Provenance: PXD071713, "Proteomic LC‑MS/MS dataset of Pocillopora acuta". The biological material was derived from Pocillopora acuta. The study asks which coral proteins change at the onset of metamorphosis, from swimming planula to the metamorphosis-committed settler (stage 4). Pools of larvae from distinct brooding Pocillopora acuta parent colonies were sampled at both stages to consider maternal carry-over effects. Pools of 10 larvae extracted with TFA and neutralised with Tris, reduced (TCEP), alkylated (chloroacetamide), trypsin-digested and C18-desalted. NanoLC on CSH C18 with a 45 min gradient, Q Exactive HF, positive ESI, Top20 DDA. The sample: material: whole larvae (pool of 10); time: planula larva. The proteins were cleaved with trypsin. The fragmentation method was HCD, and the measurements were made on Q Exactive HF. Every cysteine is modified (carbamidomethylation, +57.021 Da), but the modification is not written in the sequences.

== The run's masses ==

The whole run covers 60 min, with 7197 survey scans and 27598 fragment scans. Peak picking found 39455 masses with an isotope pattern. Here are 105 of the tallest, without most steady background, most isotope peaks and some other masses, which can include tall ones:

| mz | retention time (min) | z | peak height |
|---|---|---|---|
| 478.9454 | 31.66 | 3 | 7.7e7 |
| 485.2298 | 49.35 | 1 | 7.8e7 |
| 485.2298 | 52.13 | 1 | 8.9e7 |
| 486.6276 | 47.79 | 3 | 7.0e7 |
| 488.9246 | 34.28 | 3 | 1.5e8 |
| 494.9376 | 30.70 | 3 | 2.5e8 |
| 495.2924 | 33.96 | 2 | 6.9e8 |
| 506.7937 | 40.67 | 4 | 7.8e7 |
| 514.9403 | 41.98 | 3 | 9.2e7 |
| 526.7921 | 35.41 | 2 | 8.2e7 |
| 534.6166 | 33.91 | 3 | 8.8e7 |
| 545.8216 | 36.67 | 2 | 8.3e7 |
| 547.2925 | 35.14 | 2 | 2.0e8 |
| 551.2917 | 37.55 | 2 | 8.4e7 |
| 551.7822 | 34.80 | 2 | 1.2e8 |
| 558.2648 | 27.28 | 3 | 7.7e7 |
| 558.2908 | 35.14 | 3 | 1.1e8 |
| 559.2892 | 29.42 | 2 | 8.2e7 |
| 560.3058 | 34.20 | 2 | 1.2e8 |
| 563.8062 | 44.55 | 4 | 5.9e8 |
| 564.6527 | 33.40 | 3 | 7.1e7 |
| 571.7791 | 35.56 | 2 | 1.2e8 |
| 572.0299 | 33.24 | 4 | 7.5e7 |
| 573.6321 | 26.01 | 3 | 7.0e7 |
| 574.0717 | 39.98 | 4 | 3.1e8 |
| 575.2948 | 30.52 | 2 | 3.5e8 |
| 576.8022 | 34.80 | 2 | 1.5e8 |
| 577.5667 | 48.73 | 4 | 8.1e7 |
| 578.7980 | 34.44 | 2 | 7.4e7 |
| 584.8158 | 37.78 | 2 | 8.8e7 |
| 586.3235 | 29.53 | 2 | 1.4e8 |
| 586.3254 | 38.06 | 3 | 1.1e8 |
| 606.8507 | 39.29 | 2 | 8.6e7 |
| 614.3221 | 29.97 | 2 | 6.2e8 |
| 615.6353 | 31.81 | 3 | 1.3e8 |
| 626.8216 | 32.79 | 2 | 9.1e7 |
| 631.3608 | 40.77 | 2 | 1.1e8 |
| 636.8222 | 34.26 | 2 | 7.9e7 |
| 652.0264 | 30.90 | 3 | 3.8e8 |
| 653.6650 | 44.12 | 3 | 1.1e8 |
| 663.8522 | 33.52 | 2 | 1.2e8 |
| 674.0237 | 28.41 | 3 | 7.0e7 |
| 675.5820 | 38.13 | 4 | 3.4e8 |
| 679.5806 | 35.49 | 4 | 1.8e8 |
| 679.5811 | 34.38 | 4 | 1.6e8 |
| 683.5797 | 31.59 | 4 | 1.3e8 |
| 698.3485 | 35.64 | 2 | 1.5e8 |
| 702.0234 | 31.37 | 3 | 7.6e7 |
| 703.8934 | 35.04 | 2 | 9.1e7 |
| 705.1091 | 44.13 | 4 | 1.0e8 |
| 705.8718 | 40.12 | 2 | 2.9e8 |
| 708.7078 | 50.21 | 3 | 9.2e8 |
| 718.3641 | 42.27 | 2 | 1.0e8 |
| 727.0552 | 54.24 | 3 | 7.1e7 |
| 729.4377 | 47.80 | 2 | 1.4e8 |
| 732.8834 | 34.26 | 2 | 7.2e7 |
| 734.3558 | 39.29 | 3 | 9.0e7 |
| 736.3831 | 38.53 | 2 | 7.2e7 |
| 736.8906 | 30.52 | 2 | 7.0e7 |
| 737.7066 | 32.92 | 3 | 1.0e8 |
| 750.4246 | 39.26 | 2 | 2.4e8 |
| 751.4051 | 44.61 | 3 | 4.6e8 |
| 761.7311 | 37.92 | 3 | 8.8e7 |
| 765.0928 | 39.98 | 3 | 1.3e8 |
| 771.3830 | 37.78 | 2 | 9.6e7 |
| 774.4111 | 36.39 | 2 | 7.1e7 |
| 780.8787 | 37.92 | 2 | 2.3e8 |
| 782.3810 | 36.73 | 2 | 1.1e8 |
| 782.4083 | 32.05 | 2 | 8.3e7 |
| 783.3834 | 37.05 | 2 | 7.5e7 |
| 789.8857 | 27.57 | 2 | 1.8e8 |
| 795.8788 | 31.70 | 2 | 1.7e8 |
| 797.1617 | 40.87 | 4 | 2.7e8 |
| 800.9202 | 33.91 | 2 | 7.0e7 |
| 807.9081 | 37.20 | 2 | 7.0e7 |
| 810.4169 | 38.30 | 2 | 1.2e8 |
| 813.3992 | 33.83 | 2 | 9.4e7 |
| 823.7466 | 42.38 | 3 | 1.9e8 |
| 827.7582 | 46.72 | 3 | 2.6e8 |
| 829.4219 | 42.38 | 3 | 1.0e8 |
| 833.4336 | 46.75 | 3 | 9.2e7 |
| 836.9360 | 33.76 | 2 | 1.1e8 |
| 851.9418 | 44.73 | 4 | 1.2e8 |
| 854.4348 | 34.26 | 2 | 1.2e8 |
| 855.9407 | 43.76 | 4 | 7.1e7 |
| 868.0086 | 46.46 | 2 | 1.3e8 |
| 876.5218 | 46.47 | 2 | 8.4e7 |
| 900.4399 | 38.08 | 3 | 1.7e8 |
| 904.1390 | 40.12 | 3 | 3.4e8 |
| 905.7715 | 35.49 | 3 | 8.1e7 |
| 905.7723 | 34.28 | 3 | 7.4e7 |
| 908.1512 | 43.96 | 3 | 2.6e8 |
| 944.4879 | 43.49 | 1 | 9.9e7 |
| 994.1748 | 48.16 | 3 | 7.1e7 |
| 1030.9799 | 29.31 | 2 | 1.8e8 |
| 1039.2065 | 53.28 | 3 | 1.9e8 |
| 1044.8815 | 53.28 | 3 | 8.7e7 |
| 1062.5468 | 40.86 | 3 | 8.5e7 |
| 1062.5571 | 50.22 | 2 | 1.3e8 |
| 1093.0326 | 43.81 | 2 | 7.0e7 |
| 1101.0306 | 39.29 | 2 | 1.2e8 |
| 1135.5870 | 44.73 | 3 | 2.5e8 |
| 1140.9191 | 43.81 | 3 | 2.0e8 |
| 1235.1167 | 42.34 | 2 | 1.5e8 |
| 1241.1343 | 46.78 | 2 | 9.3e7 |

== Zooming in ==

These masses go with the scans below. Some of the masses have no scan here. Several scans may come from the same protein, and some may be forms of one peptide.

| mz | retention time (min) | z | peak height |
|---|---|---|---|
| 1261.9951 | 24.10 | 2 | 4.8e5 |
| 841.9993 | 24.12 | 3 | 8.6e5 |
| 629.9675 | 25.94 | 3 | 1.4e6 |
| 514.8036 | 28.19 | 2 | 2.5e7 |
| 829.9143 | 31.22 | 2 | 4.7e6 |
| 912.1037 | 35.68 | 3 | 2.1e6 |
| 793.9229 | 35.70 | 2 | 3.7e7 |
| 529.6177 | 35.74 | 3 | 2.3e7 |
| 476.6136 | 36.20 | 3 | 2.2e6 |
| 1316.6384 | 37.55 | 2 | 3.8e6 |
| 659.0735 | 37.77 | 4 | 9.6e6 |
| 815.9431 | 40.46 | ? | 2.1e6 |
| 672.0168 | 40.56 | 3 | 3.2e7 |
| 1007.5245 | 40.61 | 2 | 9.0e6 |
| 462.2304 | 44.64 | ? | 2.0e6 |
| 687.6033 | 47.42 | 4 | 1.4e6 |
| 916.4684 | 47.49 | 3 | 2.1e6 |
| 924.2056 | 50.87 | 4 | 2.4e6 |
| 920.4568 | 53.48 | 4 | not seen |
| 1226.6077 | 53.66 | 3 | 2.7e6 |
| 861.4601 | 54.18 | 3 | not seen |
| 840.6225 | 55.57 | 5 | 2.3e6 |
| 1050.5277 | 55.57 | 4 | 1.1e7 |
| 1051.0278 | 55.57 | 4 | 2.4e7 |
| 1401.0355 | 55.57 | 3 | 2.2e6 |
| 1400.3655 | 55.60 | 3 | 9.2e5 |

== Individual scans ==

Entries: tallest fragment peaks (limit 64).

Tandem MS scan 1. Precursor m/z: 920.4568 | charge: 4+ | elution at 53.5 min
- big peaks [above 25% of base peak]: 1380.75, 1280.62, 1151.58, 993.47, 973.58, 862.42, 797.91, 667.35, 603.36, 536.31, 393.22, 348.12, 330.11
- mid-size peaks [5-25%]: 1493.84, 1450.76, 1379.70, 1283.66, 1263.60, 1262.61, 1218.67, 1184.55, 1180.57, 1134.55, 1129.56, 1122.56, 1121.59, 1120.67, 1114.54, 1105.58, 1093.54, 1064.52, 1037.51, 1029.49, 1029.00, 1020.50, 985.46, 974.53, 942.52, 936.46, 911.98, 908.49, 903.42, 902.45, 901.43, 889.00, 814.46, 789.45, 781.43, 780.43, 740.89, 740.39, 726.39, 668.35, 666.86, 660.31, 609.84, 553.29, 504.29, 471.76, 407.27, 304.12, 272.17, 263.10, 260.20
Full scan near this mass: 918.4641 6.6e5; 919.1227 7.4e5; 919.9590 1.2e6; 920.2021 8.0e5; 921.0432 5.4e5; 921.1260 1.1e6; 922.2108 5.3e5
Ions assigned: 260.20 is y(2); 407.27 is y(3); 536.31 is y(4); 667.35 is y(5); 780.43 is y(6); 908.49 is y(7); 1020.50 is y(8)-NH3; 1029.49 is y(27)^3; 1114.54 is b(21)^2; 1134.55 is y(9)-NH3; 1151.58 is y(9); 1262.61 is y(10)-H2O; 1263.60 is y(10)-NH3; 1280.62 is y(10); 1379.70 is y(11)
Call: GVPPQLAKGHQYLGGFDEFDAAVENEQLMEFLK via the M+1 peak (90%)
Protein: SH3 domain-binding glutamic acid-rich-like protein (PMEA_00016318, A0AAU9VNB9, Pocillopora meandrina)

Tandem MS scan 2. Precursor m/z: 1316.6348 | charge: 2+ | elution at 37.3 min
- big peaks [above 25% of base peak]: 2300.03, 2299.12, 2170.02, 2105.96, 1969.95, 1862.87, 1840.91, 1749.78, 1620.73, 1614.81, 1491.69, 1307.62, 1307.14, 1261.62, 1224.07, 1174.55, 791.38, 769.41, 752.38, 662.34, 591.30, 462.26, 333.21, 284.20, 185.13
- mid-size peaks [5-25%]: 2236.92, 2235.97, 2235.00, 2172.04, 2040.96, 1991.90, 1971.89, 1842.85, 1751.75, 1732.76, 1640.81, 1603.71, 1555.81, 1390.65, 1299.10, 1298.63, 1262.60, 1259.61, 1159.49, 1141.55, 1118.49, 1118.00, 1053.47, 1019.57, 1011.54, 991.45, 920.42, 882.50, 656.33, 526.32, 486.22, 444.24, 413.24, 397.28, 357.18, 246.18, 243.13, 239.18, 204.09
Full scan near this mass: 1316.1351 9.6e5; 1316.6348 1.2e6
Ions assigned: 185.13 is b(2); 243.13 is int LE; 246.18 is y(2); 284.20 is b(3); 333.21 is y(3); 357.18 is int LEN; 397.28 is b(4); 413.24 is int AVLE; 444.24 is y(4)-H2O; 462.26 is y(4); 486.22 is int LENE; 526.32 is b(5); 591.30 is y(5); 662.34 is y(6); 752.38 is b(7)-NH3; 769.41 is b(7); 791.38 is y(7); 882.50 is b(8); 920.42 is y(8); 991.45 is y(9); 1011.54 is b(9); 1053.47 is y(18)^2; 1118.00 is y(19)^2; 1174.55 is y(20)^2; 1224.07 is y(21)^2; 1259.61 is y(22)^2; 1261.62 is y(11); 1307.14 is p-H2O^2; 1307.62 is p-NH3^2; 1390.65 is y(12); 1491.69 is y(13); 1603.71 is y(14)-NH3; 1620.73 is y(14); 1640.81 is b(14); 1732.76 is y(15)-NH3; 1749.78 is y(15); 1840.91 is b(16); 1862.87 is y(16); 1969.95 is b(17); 1991.90 is y(17); 2040.96 is b(18); 2105.96 is y(18); 2170.02 is b(19); 2235.00 is y(19)
Call: IAVLENELEETENRAEEAEESVK via the M+1 peak (99%)
Protein: Tropomyosin (pdam_00000811, A0A3M6TVE0, Pocillopora damicornis)

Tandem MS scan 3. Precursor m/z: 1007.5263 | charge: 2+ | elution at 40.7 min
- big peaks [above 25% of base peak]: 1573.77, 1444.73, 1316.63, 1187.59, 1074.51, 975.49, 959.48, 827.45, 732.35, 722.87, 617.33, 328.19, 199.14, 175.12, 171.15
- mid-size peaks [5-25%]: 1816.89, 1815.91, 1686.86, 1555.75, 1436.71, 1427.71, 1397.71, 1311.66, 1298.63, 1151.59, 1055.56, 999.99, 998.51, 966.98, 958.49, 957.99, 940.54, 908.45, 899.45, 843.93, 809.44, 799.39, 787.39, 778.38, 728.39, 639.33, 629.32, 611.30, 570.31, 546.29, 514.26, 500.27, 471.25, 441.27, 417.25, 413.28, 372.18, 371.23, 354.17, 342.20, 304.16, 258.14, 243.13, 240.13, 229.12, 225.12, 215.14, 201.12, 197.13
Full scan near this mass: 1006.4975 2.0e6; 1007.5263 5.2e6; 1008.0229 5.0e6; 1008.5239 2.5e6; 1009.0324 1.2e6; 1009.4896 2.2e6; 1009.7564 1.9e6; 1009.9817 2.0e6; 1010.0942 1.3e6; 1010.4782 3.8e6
Ions assigned: 171.15 is a(2); 175.12 is y(1); 199.14 is b(2); 201.12 is int VE-CO; 215.14 is int EL-CO; 225.12 is int EL-H2O; 229.12 is int VE; 240.13 is int EK-H2O; 243.13 is int EL; 258.14 is int EK; 304.16 is y(2); 328.19 is b(3); 342.20 is int VEL; 354.17 is int ELE-H2O; 371.23 is int LEK; 372.18 is int ELE; 413.28 is a(4); 417.25 is y(3); 441.27 is b(4); 471.25 is int VELE; 500.27 is int ELEK; 546.29 is y(4); 570.31 is b(5); 617.33 is y(5); 722.87 is y(12)^2; 732.35 is y(6); 778.38 is y(13)-H2O^2; 787.39 is y(13)^2; 809.44 is b(7)-H2O; 827.45 is b(7); 843.93 is y(14)^2; 899.45 is y(15)-H2O^2; 908.45 is y(15)^2; 940.54 is b(8); 957.99 is y(16)^2; 958.49 is y(16)^2 13C; 959.48 is y(8); 998.51 is p-H2O^2; 1055.56 is b(9); 1074.51 is y(9); 1151.59 is b(10)-H2O; 1187.59 is y(10); 1298.63 is y(11)-H2O; 1316.63 is y(11); 1397.71 is b(12); 1427.71 is y(12)-NH3; 1444.73 is y(12); 1555.75 is y(13)-H2O; 1573.77 is y(13); 1686.86 is y(14); 1815.91 is y(15)
Call: VVELEKEIDNLDAELER (90%)
Protein: Tropomyosin (pdam_00000811, A0A3M6TVE0, Pocillopora damicornis)

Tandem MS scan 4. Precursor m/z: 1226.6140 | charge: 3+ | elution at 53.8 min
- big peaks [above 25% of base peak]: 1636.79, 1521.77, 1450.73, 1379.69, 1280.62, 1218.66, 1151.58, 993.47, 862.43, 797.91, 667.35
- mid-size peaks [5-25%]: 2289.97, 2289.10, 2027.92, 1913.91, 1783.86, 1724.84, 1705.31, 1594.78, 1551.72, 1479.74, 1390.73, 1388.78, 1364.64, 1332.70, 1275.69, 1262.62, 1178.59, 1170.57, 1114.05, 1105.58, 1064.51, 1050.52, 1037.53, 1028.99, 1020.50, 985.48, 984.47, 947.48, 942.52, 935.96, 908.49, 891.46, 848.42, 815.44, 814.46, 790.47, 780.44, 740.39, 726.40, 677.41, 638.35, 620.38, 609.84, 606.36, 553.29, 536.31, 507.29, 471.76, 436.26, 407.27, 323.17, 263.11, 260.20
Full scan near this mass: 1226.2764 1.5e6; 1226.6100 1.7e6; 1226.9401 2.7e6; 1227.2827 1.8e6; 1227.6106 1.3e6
Ions assigned: 260.20 is y(2); 323.17 is int PPQ; 407.27 is y(3); 436.26 is int PPQL; 507.29 is int PPQLA; 536.31 is y(4); 667.35 is y(5); 780.44 is y(6); 891.46 is y(7)-NH3; 908.49 is y(7); 1020.50 is y(8)-NH3; 1037.53 is y(8); 1151.58 is y(9); 1262.62 is y(10)-H2O; 1280.62 is y(10); 1379.69 is y(11); 1450.73 is y(12); 1521.77 is y(13); 1636.79 is y(14); 1783.86 is y(15); 2027.92 is y(17)
Call: GVPPQLAKGHQYLGGFDEFDAAVENEQLMEFLK (90%)
Protein: SH3 domain-binding glutamic acid-rich-like protein (PMEA_00016318, A0AAU9VNB9, Pocillopora meandrina)

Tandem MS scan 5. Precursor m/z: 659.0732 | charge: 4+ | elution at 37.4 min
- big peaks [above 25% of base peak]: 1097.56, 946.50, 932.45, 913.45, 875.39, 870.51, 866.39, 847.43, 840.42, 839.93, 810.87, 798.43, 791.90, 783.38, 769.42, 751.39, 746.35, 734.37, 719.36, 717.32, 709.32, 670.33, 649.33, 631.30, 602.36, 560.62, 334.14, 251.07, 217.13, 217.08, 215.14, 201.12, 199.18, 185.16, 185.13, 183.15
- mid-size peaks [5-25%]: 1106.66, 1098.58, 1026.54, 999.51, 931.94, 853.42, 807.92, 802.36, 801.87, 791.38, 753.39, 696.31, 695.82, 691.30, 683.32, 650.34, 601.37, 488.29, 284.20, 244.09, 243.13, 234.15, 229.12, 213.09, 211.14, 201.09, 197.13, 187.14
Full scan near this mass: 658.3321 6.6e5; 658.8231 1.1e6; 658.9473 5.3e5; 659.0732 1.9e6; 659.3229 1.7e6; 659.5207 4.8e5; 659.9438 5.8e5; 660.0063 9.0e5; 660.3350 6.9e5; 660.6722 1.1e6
Ions assigned: 185.13 is b(2); 284.20 is b(3); 631.30 is y(11)^2; 695.82 is y(12)^2; 746.35 is y(13)^2; 751.39 is b(7)-H2O; 769.42 is b(7); 791.38 is y(7); 801.87 is y(14)-H2O^2; 802.36 is y(14)-NH3^2; 810.87 is y(14)^2; 847.43 is b(15)-H2O^2; 866.39 is y(15)-H2O^2; 875.39 is y(15)^2; 931.94 is y(16)^2
Call: IAVLENELEETENRAEEAEESVK via the M+2 peak (90%)
Protein: Tropomyosin (pdam_00000811, A0A3M6TVE0, Pocillopora damicornis)

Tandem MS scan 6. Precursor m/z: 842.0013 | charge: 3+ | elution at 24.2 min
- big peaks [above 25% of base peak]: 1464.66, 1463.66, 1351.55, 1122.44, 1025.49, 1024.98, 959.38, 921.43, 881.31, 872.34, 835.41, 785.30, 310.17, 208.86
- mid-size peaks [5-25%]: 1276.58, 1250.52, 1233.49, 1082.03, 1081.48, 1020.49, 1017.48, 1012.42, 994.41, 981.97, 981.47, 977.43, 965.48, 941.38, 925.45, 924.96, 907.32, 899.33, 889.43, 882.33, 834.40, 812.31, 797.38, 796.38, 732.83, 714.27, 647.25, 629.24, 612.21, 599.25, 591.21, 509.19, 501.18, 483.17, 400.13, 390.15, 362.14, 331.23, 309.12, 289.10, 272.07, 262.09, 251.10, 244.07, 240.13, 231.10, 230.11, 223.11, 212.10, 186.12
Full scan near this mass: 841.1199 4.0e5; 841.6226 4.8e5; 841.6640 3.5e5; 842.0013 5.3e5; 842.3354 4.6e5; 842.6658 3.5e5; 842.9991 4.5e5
Ions assigned: 223.11 is a(2); 251.10 is b(2); 310.17 is y(2); 362.14 is b(3)-H2O; 390.15 is int CTQ; 509.19 is b(4); 599.25 is y(4); 714.27 is y(5); 785.30 is y(6); 812.31 is b(7); 872.34 is y(7); 881.31 is b(8)-H2O; 899.33 is b(8); 941.38 is y(8)-H2O; 959.38 is y(8); 994.41 is b(9)-H2O; 1012.42 is b(9); 1122.44 is y(9); 1233.49 is y(10)-NH3; 1250.52 is y(10); 1351.55 is y(11)
Call: YSEETSDSICTQYSSADCEKY via the M+1 peak (99%)
Protein: Uncharacterized protein (pdam_00018600, A0A3M6UMB9, Pocillopora damicornis)

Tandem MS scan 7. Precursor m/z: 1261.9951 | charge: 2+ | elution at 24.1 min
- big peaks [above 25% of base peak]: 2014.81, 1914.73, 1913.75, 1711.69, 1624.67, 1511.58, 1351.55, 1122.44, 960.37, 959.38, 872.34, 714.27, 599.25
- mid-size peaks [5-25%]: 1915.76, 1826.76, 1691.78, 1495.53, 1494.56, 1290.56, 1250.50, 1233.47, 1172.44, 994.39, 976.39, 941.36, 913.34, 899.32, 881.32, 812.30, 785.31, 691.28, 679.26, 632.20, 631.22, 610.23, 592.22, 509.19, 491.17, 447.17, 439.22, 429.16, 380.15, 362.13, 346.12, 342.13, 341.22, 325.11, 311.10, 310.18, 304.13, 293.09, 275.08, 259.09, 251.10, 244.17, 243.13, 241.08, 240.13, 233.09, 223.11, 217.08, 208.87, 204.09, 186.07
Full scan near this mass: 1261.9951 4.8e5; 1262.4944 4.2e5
Ions assigned: 217.08 is int SE; 223.11 is a(2); 233.09 is b(2)-H2O; 241.08 is int EE-H2O; 251.10 is b(2); 259.09 is int EE; 310.18 is y(2); 346.12 is int SEE; 362.13 is b(3)-H2O; 380.15 is b(3); 439.22 is y(3); 447.17 is int SEET; 491.17 is b(4)-H2O; 509.19 is b(4); 592.22 is b(5)-H2O; 599.25 is y(4); 610.23 is b(5); 679.26 is b(6)-H2O; 714.27 is y(5); 785.31 is y(6); 812.30 is b(7); 872.34 is y(7); 881.32 is b(8)-H2O; 899.32 is b(8); 941.36 is y(8)-H2O; 959.38 is y(8); 994.39 is b(9)-H2O; 1122.44 is y(9); 1172.44 is b(10); 1233.47 is y(10)-NH3; 1250.50 is y(10); 1351.55 is y(11); 1494.56 is y(12)-NH3; 1511.58 is y(12); 1624.67 is y(13); 1711.69 is y(14); 1913.75 is y(16); 2014.81 is y(17)
Call: YSEETSDSICTQYSSADCEKY (99%)
Protein: Uncharacterized protein (pdam_00018600, A0A3M6UMB9, Pocillopora damicornis)

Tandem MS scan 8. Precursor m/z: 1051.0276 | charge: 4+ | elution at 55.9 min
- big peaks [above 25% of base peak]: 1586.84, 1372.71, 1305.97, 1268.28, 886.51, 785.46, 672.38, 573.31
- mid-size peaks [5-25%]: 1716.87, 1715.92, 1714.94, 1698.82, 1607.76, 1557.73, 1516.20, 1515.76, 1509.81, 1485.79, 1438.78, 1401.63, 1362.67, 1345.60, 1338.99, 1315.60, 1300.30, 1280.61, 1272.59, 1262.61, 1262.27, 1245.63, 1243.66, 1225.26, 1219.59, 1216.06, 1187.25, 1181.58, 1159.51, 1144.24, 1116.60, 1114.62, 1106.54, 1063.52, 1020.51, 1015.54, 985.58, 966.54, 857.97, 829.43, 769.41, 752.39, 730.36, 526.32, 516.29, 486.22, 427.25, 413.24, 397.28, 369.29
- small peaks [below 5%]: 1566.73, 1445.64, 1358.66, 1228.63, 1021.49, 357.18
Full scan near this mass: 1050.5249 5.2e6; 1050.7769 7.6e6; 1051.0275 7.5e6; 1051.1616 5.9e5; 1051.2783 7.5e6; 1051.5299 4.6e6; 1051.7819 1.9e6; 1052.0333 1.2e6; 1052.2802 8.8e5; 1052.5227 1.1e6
Ions assigned: 357.18 is int LEN; 369.29 is a(4); 397.28 is b(4); 413.24 is int AVLE; 486.22 is int LENE; 516.29 is y(4); 526.32 is b(5); 573.31 is y(5); 672.38 is y(6); 752.39 is b(7)-NH3; 769.41 is b(7); 785.46 is y(7); 857.97 is y(15)^2; 886.51 is y(8); 985.58 is y(9); 1015.54 is y(18)^2; 1020.51 is y(27)^3; 1063.52 is y(28)^3; 1106.54 is y(29)^3; 1114.62 is y(10); 1144.24 is y(30)^3; 1187.25 is y(31)^3; 1225.26 is y(32)^3; 1243.66 is y(11); 1268.28 is y(33)^3; 1305.97 is y(34)^3; 1338.99 is y(35)^3; 1362.67 is y(36)^3; 1372.71 is y(12); 1485.79 is y(13); 1586.84 is y(14); 1607.76 is b(28)^2; 1698.82 is b(30)-H2O^2; 1714.94 is y(15)
Call: IAVLENELEETENRAEEAEESVKTLEEEVTLVGNNLR via the M+2 peak (95%)
Protein: Tropomyosin (pdam_00000811, A0A3M6TVE0, Pocillopora damicornis)

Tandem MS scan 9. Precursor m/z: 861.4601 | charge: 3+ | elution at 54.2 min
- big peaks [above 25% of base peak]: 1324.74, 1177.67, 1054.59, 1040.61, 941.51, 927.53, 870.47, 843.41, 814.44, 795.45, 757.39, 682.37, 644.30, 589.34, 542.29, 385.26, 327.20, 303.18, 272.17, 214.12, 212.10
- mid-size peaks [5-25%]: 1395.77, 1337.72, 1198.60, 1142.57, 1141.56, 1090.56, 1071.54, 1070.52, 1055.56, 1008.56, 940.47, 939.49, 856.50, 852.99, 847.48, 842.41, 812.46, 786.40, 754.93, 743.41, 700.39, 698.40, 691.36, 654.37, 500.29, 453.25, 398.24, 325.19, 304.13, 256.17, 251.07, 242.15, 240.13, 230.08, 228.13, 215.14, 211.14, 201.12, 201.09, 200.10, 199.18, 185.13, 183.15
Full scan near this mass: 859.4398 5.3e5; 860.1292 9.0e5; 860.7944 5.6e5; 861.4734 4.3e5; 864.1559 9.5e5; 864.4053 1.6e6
Ions assigned: 256.17 is b(3); 303.18 is y(2); 644.30 is y(5); 743.41 is b(7); 757.39 is y(6); 856.50 is b(8); 870.47 is y(7); 941.51 is y(8); 1054.59 is y(9)
Call: AALIM[Oxidation]QVLSLTDQQIALLPEDQR (90%)
Protein: RRM domain-containing protein (PMEA_00008965, A0AAU9WP31, Pocillopora meandrina)

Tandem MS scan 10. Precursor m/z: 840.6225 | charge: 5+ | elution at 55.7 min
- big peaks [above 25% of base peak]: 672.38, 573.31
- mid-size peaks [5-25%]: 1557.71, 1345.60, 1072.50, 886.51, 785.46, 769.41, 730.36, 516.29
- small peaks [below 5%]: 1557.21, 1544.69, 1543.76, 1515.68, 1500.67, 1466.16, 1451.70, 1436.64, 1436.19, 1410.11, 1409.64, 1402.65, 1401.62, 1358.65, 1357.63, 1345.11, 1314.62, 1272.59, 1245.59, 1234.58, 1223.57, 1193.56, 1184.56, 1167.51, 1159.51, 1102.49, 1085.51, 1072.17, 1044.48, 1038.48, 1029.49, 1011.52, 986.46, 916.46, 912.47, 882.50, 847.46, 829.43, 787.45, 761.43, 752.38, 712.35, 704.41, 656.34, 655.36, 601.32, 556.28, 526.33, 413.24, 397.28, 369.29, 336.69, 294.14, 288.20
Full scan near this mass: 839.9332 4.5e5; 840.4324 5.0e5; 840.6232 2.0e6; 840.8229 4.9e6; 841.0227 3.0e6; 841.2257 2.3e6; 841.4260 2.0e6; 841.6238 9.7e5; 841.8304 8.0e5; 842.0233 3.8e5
Ions assigned: 288.20 is y(2); 336.69 is y(6)^2; 369.29 is a(4); 397.28 is b(4); 413.24 is int AVLE; 516.29 is y(4); 526.33 is b(5); 556.28 is y(5)-NH3; 573.31 is y(5); 655.36 is y(6)-NH3; 672.38 is y(6); 752.38 is b(7)-NH3; 769.41 is b(7); 785.46 is y(7); 882.50 is b(8); 886.51 is y(8); 1072.17 is b(28)^3; 1072.50 is b(28)^3 13C; 1085.51 is b(19)^2; 1184.56 is b(21)-H2O^2; 1193.56 is b(21)^2; 1234.58 is b(22)-NH3^2
Call: IAVLENELEETENRAEEAEESVKTLEEEVTLVGNNLR (90%)
Protein: Tropomyosin (pdam_00000811, A0A3M6TVE0, Pocillopora damicornis)

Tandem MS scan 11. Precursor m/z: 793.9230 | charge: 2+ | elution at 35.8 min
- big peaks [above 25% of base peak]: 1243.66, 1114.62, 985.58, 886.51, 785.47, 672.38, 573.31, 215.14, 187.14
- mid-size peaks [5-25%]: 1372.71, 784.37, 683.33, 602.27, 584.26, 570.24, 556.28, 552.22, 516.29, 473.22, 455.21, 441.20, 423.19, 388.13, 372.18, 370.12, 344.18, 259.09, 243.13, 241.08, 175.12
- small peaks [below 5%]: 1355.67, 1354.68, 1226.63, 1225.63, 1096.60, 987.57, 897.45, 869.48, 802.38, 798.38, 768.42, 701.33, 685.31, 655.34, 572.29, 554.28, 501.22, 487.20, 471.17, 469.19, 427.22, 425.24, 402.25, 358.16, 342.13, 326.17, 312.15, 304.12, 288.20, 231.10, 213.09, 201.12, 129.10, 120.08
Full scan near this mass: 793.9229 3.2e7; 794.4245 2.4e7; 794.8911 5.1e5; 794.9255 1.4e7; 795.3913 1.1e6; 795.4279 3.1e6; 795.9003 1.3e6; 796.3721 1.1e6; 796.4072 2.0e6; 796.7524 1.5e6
Compared with scan 10, the neutral mass is about 2612.24 Da lighter. Recurring here: scan 10's y(2), y(4), y(5), y(6), y(7) and y(8).
Ions assigned: 175.12 is y(1); 187.14 is a(2); 201.12 is int VT; 215.14 is b(2); 231.10 is int EE-CO; 241.08 is int EE-H2O; 243.13 is int LE; 259.09 is int EE; 288.20 is y(2); 326.17 is b(3)-H2O; 344.18 is b(3); 358.16 is int EEV; 370.12 is int EEE-H2O; 372.18 is int LEE; 388.13 is int EEE; 402.25 is y(3); 455.21 is b(4)-H2O; 473.22 is b(4); 487.20 is int EEEV; 501.22 is int LEEE; 516.29 is y(4); 573.31 is y(5); 584.26 is b(5)-H2O; 602.27 is b(5); 672.38 is y(6); 683.33 is b(6)-H2O; 701.33 is b(6); 784.37 is b(7)-H2O; 785.47 is y(7); 802.38 is b(7); 869.48 is y(8)-NH3; 886.51 is y(8); 897.45 is b(8)-H2O; 985.58 is y(9); 1096.60 is y(10)-H2O; 1114.62 is y(10); 1226.63 is y(11)-NH3; 1243.66 is y(11); 1355.67 is y(12)-NH3; 1372.71 is y(12)
Call: TLEEEVTLVGNNLR (99%)
Protein: Tropomyosin (pdam_00000811, A0A3M6TVE0, Pocillopora damicornis)

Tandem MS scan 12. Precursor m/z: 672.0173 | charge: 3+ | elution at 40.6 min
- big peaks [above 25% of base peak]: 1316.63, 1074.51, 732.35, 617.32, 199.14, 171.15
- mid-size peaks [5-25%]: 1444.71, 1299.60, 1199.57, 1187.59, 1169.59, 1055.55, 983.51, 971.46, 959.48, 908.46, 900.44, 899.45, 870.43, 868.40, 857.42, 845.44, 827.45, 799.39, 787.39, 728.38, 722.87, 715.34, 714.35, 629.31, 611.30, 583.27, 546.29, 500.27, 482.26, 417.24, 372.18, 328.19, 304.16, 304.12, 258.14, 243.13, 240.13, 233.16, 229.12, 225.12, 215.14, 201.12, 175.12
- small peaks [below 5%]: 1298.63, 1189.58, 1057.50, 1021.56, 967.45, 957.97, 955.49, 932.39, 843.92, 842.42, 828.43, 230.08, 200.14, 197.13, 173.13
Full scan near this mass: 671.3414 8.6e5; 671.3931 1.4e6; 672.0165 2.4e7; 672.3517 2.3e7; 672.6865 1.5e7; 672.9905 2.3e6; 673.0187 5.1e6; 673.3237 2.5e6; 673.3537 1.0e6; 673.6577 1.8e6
Same neutral mass as scan 3, at another charge and at about the same time. Shared peaks include that scan's y(8), y(9), y(10), y(11), y(12)^2, y(13)^2, y(14)^2 and y(15)^2.
Ions assigned: 171.15 is a(2); 175.12 is y(1); 199.14 is b(2); 201.12 is int VE-CO; 215.14 is int EL-CO; 225.12 is int EL-H2O; 229.12 is int VE; 230.08 is int DN; 240.13 is int EK-H2O; 243.13 is int EL; 258.14 is int EK; 328.19 is b(3); 372.18 is int ELE; 417.24 is y(3); 500.27 is int ELEK; 546.29 is y(4); 617.32 is y(5); 722.87 is y(12)^2; 732.35 is y(6); 787.39 is y(13)^2; 827.45 is b(7); 843.92 is y(14)^2; 845.44 is y(7); 899.45 is y(15)-H2O^2; 908.46 is y(15)^2; 959.48 is y(8); 1055.55 is b(9); 1074.51 is y(9); 1169.59 is b(10); 1187.59 is y(10); 1298.63 is y(11)-H2O; 1299.60 is y(11)-NH3; 1316.63 is y(11)
Call: VVELEKEIDNLDAELER (99%)
Protein: Tropomyosin (pdam_00000811, A0A3M6TVE0, Pocillopora damicornis)

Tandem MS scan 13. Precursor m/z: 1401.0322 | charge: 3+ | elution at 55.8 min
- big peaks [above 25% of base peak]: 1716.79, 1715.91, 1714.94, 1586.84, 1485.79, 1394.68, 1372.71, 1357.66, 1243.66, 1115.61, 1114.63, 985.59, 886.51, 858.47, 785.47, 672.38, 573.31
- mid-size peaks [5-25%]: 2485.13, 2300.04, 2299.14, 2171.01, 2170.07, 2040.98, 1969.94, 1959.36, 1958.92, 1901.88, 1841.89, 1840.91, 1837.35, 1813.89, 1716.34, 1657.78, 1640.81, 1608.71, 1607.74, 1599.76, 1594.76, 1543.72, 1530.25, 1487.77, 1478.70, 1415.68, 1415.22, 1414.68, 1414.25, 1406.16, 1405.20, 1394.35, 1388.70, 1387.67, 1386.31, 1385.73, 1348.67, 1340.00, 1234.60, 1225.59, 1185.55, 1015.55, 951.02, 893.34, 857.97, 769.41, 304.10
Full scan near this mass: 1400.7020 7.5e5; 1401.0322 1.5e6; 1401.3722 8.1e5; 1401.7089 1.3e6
Ions assigned: 573.31 is y(5); 672.38 is y(6); 769.41 is b(7); 785.47 is y(7); 857.97 is y(15)^2; 858.47 is y(15)^2 13C; 886.51 is y(8); 951.02 is y(17)^2; 985.59 is y(9); 1015.55 is y(18)^2; 1114.63 is y(10); 1243.66 is y(11); 1348.67 is b(24)-H2O^2; 1357.66 is b(24)^2; 1372.71 is y(12); 1394.35 is p-H2O^3; 1394.68 is p-NH3^3; 1405.20 is b(25)-H2O^2; 1415.22 is y(25)^2; 1478.70 is b(26)^2; 1485.79 is y(13); 1530.25 is y(27)^2; 1586.84 is y(14); 1594.76 is y(28)^2; 1607.74 is b(28)^2; 1640.81 is b(14); 1714.94 is y(15); 1813.89 is b(32)^2; 1837.35 is y(32)^2; 1840.91 is b(16); 1901.88 is y(33)^2; 1969.94 is b(17); 2040.98 is b(18); 2485.13 is b(22)
Call: IAVLENELEETENRAEEAEESVKTLEEEVTLVGNNLR via the M+2 peak (95%)
Protein: Tropomyosin (pdam_00000811, A0A3M6TVE0, Pocillopora damicornis)

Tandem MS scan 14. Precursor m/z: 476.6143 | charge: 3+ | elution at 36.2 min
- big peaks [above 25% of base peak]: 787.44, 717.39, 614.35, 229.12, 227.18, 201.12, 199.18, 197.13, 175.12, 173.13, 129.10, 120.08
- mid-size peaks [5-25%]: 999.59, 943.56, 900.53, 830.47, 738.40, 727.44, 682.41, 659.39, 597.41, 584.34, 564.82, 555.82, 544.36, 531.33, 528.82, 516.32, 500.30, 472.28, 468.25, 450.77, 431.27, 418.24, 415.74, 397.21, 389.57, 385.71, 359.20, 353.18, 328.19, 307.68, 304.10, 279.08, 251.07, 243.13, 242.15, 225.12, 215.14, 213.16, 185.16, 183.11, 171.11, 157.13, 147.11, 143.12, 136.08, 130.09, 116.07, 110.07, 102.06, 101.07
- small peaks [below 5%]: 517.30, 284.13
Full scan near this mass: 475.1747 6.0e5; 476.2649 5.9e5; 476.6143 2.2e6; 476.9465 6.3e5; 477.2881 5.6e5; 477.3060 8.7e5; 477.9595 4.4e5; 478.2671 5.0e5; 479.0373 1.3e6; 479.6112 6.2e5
Ions assigned: 101.07 is immonium Q; 102.06 is immonium E; 173.13 is a(2); 175.12 is y(1); 183.11 is b(2)-H2O; 201.12 is b(2); 328.19 is int VEV; 385.71 is y(6)-NH3^2; 431.27 is y(3); 450.77 is y(7)^2; 500.30 is y(8)^2; 544.36 is y(4); 555.82 is y(9)-H2O^2; 564.82 is y(9)^2; 614.35 is y(10)^2; 659.39 is y(5); 787.44 is y(6); 900.53 is y(7); 999.59 is y(8)
Call: SIVEVLQDIQKR (99%)
Protein: Transcription initiation factor TFIID subunit 12 (pdam_00004577, A0A3M6ULJ5, Pocillopora damicornis)
Probable co-eluting peptide: ELQLLIGELKDR [z=3] - 418.24 is y(3); 531.33 is y(4); 717.39 is y(6); 830.47 is y(7); 943.56 is y(8)

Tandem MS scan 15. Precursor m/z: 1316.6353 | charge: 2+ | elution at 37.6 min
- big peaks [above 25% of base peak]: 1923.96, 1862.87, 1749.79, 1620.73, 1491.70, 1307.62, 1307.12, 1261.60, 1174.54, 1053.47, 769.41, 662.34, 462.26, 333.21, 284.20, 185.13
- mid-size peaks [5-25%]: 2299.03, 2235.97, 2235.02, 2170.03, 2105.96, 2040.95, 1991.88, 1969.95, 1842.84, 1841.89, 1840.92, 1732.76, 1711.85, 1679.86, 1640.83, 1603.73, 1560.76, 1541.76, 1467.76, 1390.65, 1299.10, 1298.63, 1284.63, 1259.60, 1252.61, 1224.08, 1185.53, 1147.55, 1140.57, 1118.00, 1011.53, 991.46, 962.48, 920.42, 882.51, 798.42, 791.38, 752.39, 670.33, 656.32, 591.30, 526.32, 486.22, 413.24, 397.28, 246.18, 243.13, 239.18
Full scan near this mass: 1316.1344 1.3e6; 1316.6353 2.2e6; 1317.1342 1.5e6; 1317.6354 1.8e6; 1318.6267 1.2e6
Ions assigned: 185.13 is b(2); 243.13 is int LE; 246.18 is y(2); 284.20 is b(3); 333.21 is y(3); 397.28 is b(4); 413.24 is int AVLE; 462.26 is y(4); 486.22 is int LENE; 526.32 is b(5); 591.30 is y(5); 662.34 is y(6); 752.39 is b(7)-NH3; 769.41 is b(7); 791.38 is y(7); 882.51 is b(8); 920.42 is y(8); 991.46 is y(9); 1011.53 is b(9); 1053.47 is y(18)^2; 1118.00 is y(19)^2; 1140.57 is b(10); 1147.55 is y(10); 1174.54 is y(20)^2; 1224.08 is y(21)^2; 1259.60 is y(22)^2; 1261.60 is y(11); 1307.12 is p-H2O^2; 1307.62 is p-NH3^2; 1390.65 is y(12); 1491.70 is y(13); 1603.73 is y(14)-NH3; 1620.73 is y(14); 1640.83 is b(14); 1711.85 is b(15); 1732.76 is y(15)-NH3; 1749.79 is y(15); 1840.92 is b(16); 1862.87 is y(16); 1969.95 is b(17); 1991.88 is y(17); 2040.95 is b(18); 2105.96 is y(18); 2170.03 is b(19); 2235.02 is y(19); 2299.03 is b(20)
Call: IAVLENELEETENRAEEAEESVK via the M+1 peak (99%)
Protein: Tropomyosin (pdam_00000811, A0A3M6TVE0, Pocillopora damicornis)

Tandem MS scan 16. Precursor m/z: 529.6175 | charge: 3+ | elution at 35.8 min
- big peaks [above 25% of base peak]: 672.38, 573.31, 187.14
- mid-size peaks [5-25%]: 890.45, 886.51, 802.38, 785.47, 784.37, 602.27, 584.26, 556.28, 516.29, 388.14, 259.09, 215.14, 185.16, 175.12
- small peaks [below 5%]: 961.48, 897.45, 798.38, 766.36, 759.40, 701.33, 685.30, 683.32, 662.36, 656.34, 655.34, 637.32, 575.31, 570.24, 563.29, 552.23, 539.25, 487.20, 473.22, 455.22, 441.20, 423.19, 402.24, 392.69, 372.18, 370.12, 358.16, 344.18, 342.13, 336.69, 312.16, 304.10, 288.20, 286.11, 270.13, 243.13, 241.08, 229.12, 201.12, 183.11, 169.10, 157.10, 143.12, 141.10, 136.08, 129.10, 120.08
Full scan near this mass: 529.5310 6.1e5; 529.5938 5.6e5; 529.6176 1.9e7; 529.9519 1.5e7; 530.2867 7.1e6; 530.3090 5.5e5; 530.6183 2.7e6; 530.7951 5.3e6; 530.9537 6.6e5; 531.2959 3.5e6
The same neutral mass as scan 11, in a different charge state and at about the same time. Recurring here: scan 11's b(7), y(1), y(2), y(3), y(4), y(5), y(6) and y(8).
Ions assigned: 129.10 is int VG-CO; 157.10 is int VG; 175.12 is y(1); 183.11 is int VT-H2O; 187.14 is a(2); 201.12 is int VT; 215.14 is b(2); 229.12 is int EV; 241.08 is int EE-H2O; 243.13 is int LE; 259.09 is int EE; 286.11 is int GNN; 288.20 is y(2); 336.69 is y(6)^2; 344.18 is b(3); 358.16 is int EEV; 370.12 is int EEE-H2O; 372.18 is int LEE; 388.14 is int EEE; 402.24 is y(3); 455.22 is b(4)-H2O; 473.22 is b(4); 487.20 is int EEEV; 516.29 is y(4); 556.28 is y(5)-NH3; 573.31 is y(5); 584.26 is b(5)-H2O; 602.27 is b(5); 655.34 is y(6)-NH3; 672.38 is y(6); 683.32 is b(6)-H2O; 701.33 is b(6); 784.37 is b(7)-H2O; 802.38 is b(7); 886.51 is y(8); 897.45 is b(8)-H2O
Call: TLEEEVTLVGNNLR (99%)
Protein: Tropomyosin (pdam_00000811, A0A3M6TVE0, Pocillopora damicornis)

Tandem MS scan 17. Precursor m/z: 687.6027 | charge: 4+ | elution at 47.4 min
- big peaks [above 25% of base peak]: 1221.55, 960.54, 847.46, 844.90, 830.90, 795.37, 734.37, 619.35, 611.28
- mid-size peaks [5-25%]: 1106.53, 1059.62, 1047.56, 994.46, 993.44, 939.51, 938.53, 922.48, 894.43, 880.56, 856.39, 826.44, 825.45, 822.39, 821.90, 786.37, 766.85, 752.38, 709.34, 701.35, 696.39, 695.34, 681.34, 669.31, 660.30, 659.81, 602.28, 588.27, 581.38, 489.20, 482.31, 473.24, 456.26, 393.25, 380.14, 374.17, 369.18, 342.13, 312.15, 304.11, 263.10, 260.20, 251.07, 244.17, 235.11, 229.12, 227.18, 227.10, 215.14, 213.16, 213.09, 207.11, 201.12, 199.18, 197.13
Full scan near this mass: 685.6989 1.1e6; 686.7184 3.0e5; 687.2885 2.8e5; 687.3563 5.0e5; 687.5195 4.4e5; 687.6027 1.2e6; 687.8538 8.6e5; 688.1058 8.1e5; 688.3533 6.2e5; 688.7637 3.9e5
Ions assigned: 197.13 is y(3)^2; 199.18 is int LI-CO; 201.12 is int ID-CO; 213.09 is int DP; 213.16 is int VL; 227.10 is int PE; 227.18 is int LI; 229.12 is int ID; 235.11 is a(2); 263.10 is b(2); 312.15 is int DPV; 342.13 is int DPE; 369.18 is int PVDG; 374.17 is int PEF; 393.25 is y(3); 473.24 is b(12)^3; 489.20 is int DPEF; 602.28 is b(10)-H2O^2; 611.28 is b(10)^2; 619.35 is y(5); 659.81 is b(11)^2; 709.34 is b(12)^2; 734.37 is y(6); 766.85 is b(13)^2; 795.37 is b(14)^2; 844.90 is b(15)^2; 847.46 is y(7); 856.39 is b(7); 894.43 is b(16)^2; 960.54 is y(8); 993.44 is b(8); 1059.62 is y(9); 1106.53 is b(9); 1221.55 is b(10)
Call: DFVDHIEHIDPVDGVVLIDPEFVK (99%)
Protein: Arrestin C-terminal-like domain-containing protein (pdam_00008019, A0A3M6U5A7, Pocillopora damicornis)

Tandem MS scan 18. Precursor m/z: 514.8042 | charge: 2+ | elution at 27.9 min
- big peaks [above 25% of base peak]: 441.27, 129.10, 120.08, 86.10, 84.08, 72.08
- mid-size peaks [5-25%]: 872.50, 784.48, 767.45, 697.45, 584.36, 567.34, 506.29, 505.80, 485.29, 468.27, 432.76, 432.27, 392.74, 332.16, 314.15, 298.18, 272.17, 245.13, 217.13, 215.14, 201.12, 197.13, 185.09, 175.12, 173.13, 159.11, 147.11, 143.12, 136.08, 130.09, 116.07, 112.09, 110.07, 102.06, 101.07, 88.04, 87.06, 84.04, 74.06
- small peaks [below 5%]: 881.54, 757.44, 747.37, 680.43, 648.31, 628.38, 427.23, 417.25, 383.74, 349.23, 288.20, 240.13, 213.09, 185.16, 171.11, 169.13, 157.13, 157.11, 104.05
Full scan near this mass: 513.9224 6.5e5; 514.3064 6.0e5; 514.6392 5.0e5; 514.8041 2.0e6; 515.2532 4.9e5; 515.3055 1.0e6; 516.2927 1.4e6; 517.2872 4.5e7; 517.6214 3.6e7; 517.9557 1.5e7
Ions assigned: 74.06 is a(1); 84.04 is immonium E-H2O; 86.10 is immonium L/I; 102.06 is immonium E; 112.09 is immonium R-NH3; 157.11 is y(1)-H2O; 175.12 is y(1); 185.09 is b(2)-H2O; 272.17 is y(2); 505.80 is p-H2O^2; 506.29 is p-NH3^2; 567.34 is y(4)-NH3; 584.36 is y(4); 680.43 is y(5)-NH3; 697.45 is y(5); 757.44 is b(6)
Call: TTEIRRPR (95%)
Protein: Apical junction molecule ajm1 alpha/beta domain-containing protein (pdam_00021218, A0A3M6V1H8, Pocillopora damicornis)

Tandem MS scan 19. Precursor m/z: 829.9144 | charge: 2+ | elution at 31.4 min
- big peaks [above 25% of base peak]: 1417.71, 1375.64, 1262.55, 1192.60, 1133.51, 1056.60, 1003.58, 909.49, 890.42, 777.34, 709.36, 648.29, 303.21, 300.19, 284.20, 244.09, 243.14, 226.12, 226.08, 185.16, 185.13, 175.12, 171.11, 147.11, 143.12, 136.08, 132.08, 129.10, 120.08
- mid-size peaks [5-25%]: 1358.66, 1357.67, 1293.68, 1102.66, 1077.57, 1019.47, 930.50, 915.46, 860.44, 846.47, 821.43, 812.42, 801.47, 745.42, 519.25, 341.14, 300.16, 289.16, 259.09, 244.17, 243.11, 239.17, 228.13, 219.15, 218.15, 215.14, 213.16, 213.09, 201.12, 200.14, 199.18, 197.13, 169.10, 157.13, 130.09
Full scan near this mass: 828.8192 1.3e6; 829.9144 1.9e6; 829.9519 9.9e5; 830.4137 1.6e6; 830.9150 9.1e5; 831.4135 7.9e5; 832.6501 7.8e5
Ions assigned: 157.13 is a(2); 175.12 is y(1); 185.13 is b(2); 284.20 is b(3); 289.16 is y(2); 519.25 is y(4); 648.29 is y(5); 777.34 is y(6); 890.42 is y(7); 1019.47 is y(8); 1133.51 is y(9); 1262.55 is y(10); 1375.64 is y(11)
Call: IAVLENELEETENR (99%)
Protein: Tropomyosin (pdam_00000811, A0A3M6TVE0, Pocillopora damicornis)
Probable co-eluting peptide: VISSGCPLTTADIVAR [z=2] - 213.16 is b(2); 300.19 is b(3); 745.42 is y(7); 915.46 is b(9); 1056.60 is y(10)

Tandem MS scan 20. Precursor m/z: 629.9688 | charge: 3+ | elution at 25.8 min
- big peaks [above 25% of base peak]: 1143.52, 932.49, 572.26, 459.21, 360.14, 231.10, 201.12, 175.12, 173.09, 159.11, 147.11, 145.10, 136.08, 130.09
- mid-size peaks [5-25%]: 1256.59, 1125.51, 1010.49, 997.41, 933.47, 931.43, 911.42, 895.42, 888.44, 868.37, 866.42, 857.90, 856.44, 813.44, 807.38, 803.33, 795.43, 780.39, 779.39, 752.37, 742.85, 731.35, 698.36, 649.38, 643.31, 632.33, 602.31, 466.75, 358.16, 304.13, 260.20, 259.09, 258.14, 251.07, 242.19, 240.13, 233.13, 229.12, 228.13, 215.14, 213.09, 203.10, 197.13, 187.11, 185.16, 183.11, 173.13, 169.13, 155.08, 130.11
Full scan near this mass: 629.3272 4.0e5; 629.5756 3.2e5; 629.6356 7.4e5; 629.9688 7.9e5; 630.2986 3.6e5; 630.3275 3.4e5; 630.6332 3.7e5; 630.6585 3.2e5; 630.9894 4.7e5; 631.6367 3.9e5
Ions assigned: 130.09 is y(1)-NH3; 136.08 is immonium Y; 145.10 is a(2); 147.11 is y(1); 155.08 is b(2)-H2O; 173.09 is b(2); 201.12 is int EV-CO; 203.10 is int TE-CO; 213.09 is int PD; 229.12 is int EV; 231.10 is int TE; 258.14 is y(2)-H2O; 259.09 is int EE; 358.16 is int EEV; 360.14 is int TEE; 459.21 is int TEEV; 572.26 is y(9)^2; 643.31 is y(5); 742.85 is y(12)^2; 807.38 is y(13)^2; 857.90 is y(14)^2; 931.43 is y(7); 1125.51 is y(9)-H2O; 1143.52 is y(9); 1256.59 is y(10)
Call: TATEEVIPDKCGYFEK via the M+1 peak (99%)
Protein: Glutathione S-transferase (PMEA_00020779, A0AAU9XC02, Pocillopora meandrina)

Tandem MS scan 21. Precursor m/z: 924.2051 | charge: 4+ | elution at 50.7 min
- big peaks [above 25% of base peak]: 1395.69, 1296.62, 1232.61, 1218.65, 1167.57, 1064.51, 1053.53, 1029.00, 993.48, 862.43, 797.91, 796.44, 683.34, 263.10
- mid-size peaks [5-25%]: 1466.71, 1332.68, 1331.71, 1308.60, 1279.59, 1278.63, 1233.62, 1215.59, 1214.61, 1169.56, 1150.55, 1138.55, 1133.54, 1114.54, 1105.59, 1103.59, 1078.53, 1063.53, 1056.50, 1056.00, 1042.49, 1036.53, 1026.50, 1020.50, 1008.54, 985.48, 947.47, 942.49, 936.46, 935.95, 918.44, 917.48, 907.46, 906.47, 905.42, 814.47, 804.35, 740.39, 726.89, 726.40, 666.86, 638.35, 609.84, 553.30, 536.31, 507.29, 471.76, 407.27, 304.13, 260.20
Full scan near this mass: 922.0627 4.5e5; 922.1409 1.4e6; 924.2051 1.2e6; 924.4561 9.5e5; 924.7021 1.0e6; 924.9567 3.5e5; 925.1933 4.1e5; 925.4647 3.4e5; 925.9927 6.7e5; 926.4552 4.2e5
Compared with scan 4, the neutral mass is about 15.97 Da heavier. The peaks in common include scan 4's y(2), y(3) and y(4). Shifted by that mass: that scan's y(9) to 1167.57, y(10) to 1296.62, y(12) to 1466.71.
Ions assigned: 260.20 is y(2); 407.27 is y(3); 507.29 is int PPQLA; 536.31 is y(4); 683.34 is y(5); 906.47 is y(7)-H2O; 907.46 is y(7)-NH3; 1053.53 is y(8); 1114.54 is b(21)^2; 1150.55 is y(9)-NH3; 1167.57 is y(9); 1279.59 is y(10)-NH3; 1296.62 is y(10); 1395.69 is y(11); 1466.71 is y(12)
Call: GVPPQLAKGHQYLGGFDEFDAAVENEQLM[Oxidation]EFLK (90%)
Protein: SH3 domain-binding glutamic acid-rich-like protein (PMEA_00016318, A0AAU9VNB9, Pocillopora meandrina)

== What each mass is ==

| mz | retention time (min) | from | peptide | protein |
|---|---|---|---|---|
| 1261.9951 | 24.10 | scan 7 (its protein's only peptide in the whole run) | YSEETSDSICTQYSSADCEKY | Uncharacterized protein (A0A3M6UMB9) (rests on one peptide) |
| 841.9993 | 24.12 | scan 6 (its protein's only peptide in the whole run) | YSEETSDSICTQYSSADCEKY via the M+1 peak | Uncharacterized protein (A0A3M6UMB9) (rests on one peptide) |
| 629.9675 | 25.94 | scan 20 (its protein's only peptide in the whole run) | TATEEVIPDKCGYFEK via the M+1 peak | Glutathione S-transferase (A0AAU9XC02) (rests on one peptide) |
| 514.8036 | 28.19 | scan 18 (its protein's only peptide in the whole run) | TTEIRRPR | Apical junction molecule ajm1 alpha/beta domain-containing protein (A0A3M6V1H8) (rests on one peptide) |
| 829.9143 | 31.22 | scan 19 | IAVLENELEETENR | Tropomyosin (A0A3M6TVE0) |
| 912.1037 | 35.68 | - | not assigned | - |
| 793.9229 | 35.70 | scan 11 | TLEEEVTLVGNNLR | Tropomyosin (A0A3M6TVE0) |
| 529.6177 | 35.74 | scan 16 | TLEEEVTLVGNNLR | Tropomyosin (A0A3M6TVE0) |
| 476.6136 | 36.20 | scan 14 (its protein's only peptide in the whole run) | SIVEVLQDIQKR | Transcription initiation factor TFIID subunit 12 (A0A3M6ULJ5) (rests on one peptide) |
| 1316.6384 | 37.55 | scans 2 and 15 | IAVLENELEETENRAEEAEESVK via the M+1 peak | Tropomyosin (A0A3M6TVE0) |
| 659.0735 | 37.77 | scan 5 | IAVLENELEETENRAEEAEESVK via the M+2 peak | Tropomyosin (A0A3M6TVE0) |
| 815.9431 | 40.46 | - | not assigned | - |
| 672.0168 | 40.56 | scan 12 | VVELEKEIDNLDAELER | Tropomyosin (A0A3M6TVE0) |
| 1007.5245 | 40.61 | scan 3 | VVELEKEIDNLDAELER | Tropomyosin (A0A3M6TVE0) |
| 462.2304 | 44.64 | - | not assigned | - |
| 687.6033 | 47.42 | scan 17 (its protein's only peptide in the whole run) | DFVDHIEHIDPVDGVVLIDPEFVK | Arrestin C-terminal-like domain-containing protein (A0A3M6U5A7) (rests on one peptide) |
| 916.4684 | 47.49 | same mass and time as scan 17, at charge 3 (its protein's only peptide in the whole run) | DFVDHIEHIDPVDGVVLIDPEFVK | Arrestin C-terminal-like domain-containing protein (A0A3M6U5A7) (rests on one peptide) |
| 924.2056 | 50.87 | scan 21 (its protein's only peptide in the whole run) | GVPPQLAKGHQYLGGFDEFDAAVENEQLM[Oxidation]EFLK | SH3 domain-binding glutamic acid-rich-like protein (A0AAU9VNB9) (rests on one peptide) |
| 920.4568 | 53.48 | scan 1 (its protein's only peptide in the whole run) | GVPPQLAKGHQYLGGFDEFDAAVENEQLMEFLK via the M+1 peak | SH3 domain-binding glutamic acid-rich-like protein (A0AAU9VNB9) (rests on one peptide) |
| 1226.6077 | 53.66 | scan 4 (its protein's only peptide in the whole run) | GVPPQLAKGHQYLGGFDEFDAAVENEQLMEFLK | SH3 domain-binding glutamic acid-rich-like protein (A0AAU9VNB9) (rests on one peptide) |
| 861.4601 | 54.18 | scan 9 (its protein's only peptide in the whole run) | AALIM[Oxidation]QVLSLTDQQIALLPEDQR | RRM domain-containing protein (A0AAU9WP31) (rests on one peptide) |
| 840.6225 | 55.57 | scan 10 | IAVLENELEETENRAEEAEESVKTLEEEVTLVGNNLR | Tropomyosin (A0A3M6TVE0) |
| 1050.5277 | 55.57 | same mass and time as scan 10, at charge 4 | IAVLENELEETENRAEEAEESVKTLEEEVTLVGNNLR | Tropomyosin (A0A3M6TVE0) |
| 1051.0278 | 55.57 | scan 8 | IAVLENELEETENRAEEAEESVKTLEEEVTLVGNNLR via the M+2 peak | Tropomyosin (A0A3M6TVE0) |
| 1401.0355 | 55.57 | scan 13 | IAVLENELEETENRAEEAEESVKTLEEEVTLVGNNLR via the M+2 peak | Tropomyosin (A0A3M6TVE0) |
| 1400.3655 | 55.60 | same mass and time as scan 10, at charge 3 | IAVLENELEETENRAEEAEESVKTLEEEVTLVGNNLR | Tropomyosin (A0A3M6TVE0) |

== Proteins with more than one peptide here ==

- Scans 2, 3, 5, 8, 10, 11, 12, 13, 15, 16 and 19: 5 peptides of Tropomyosin (pdam_00000811, A0A3M6TVE0, Pocillopora damicornis). These scans cover residues 127-163 and 204-220 of its 242 residues.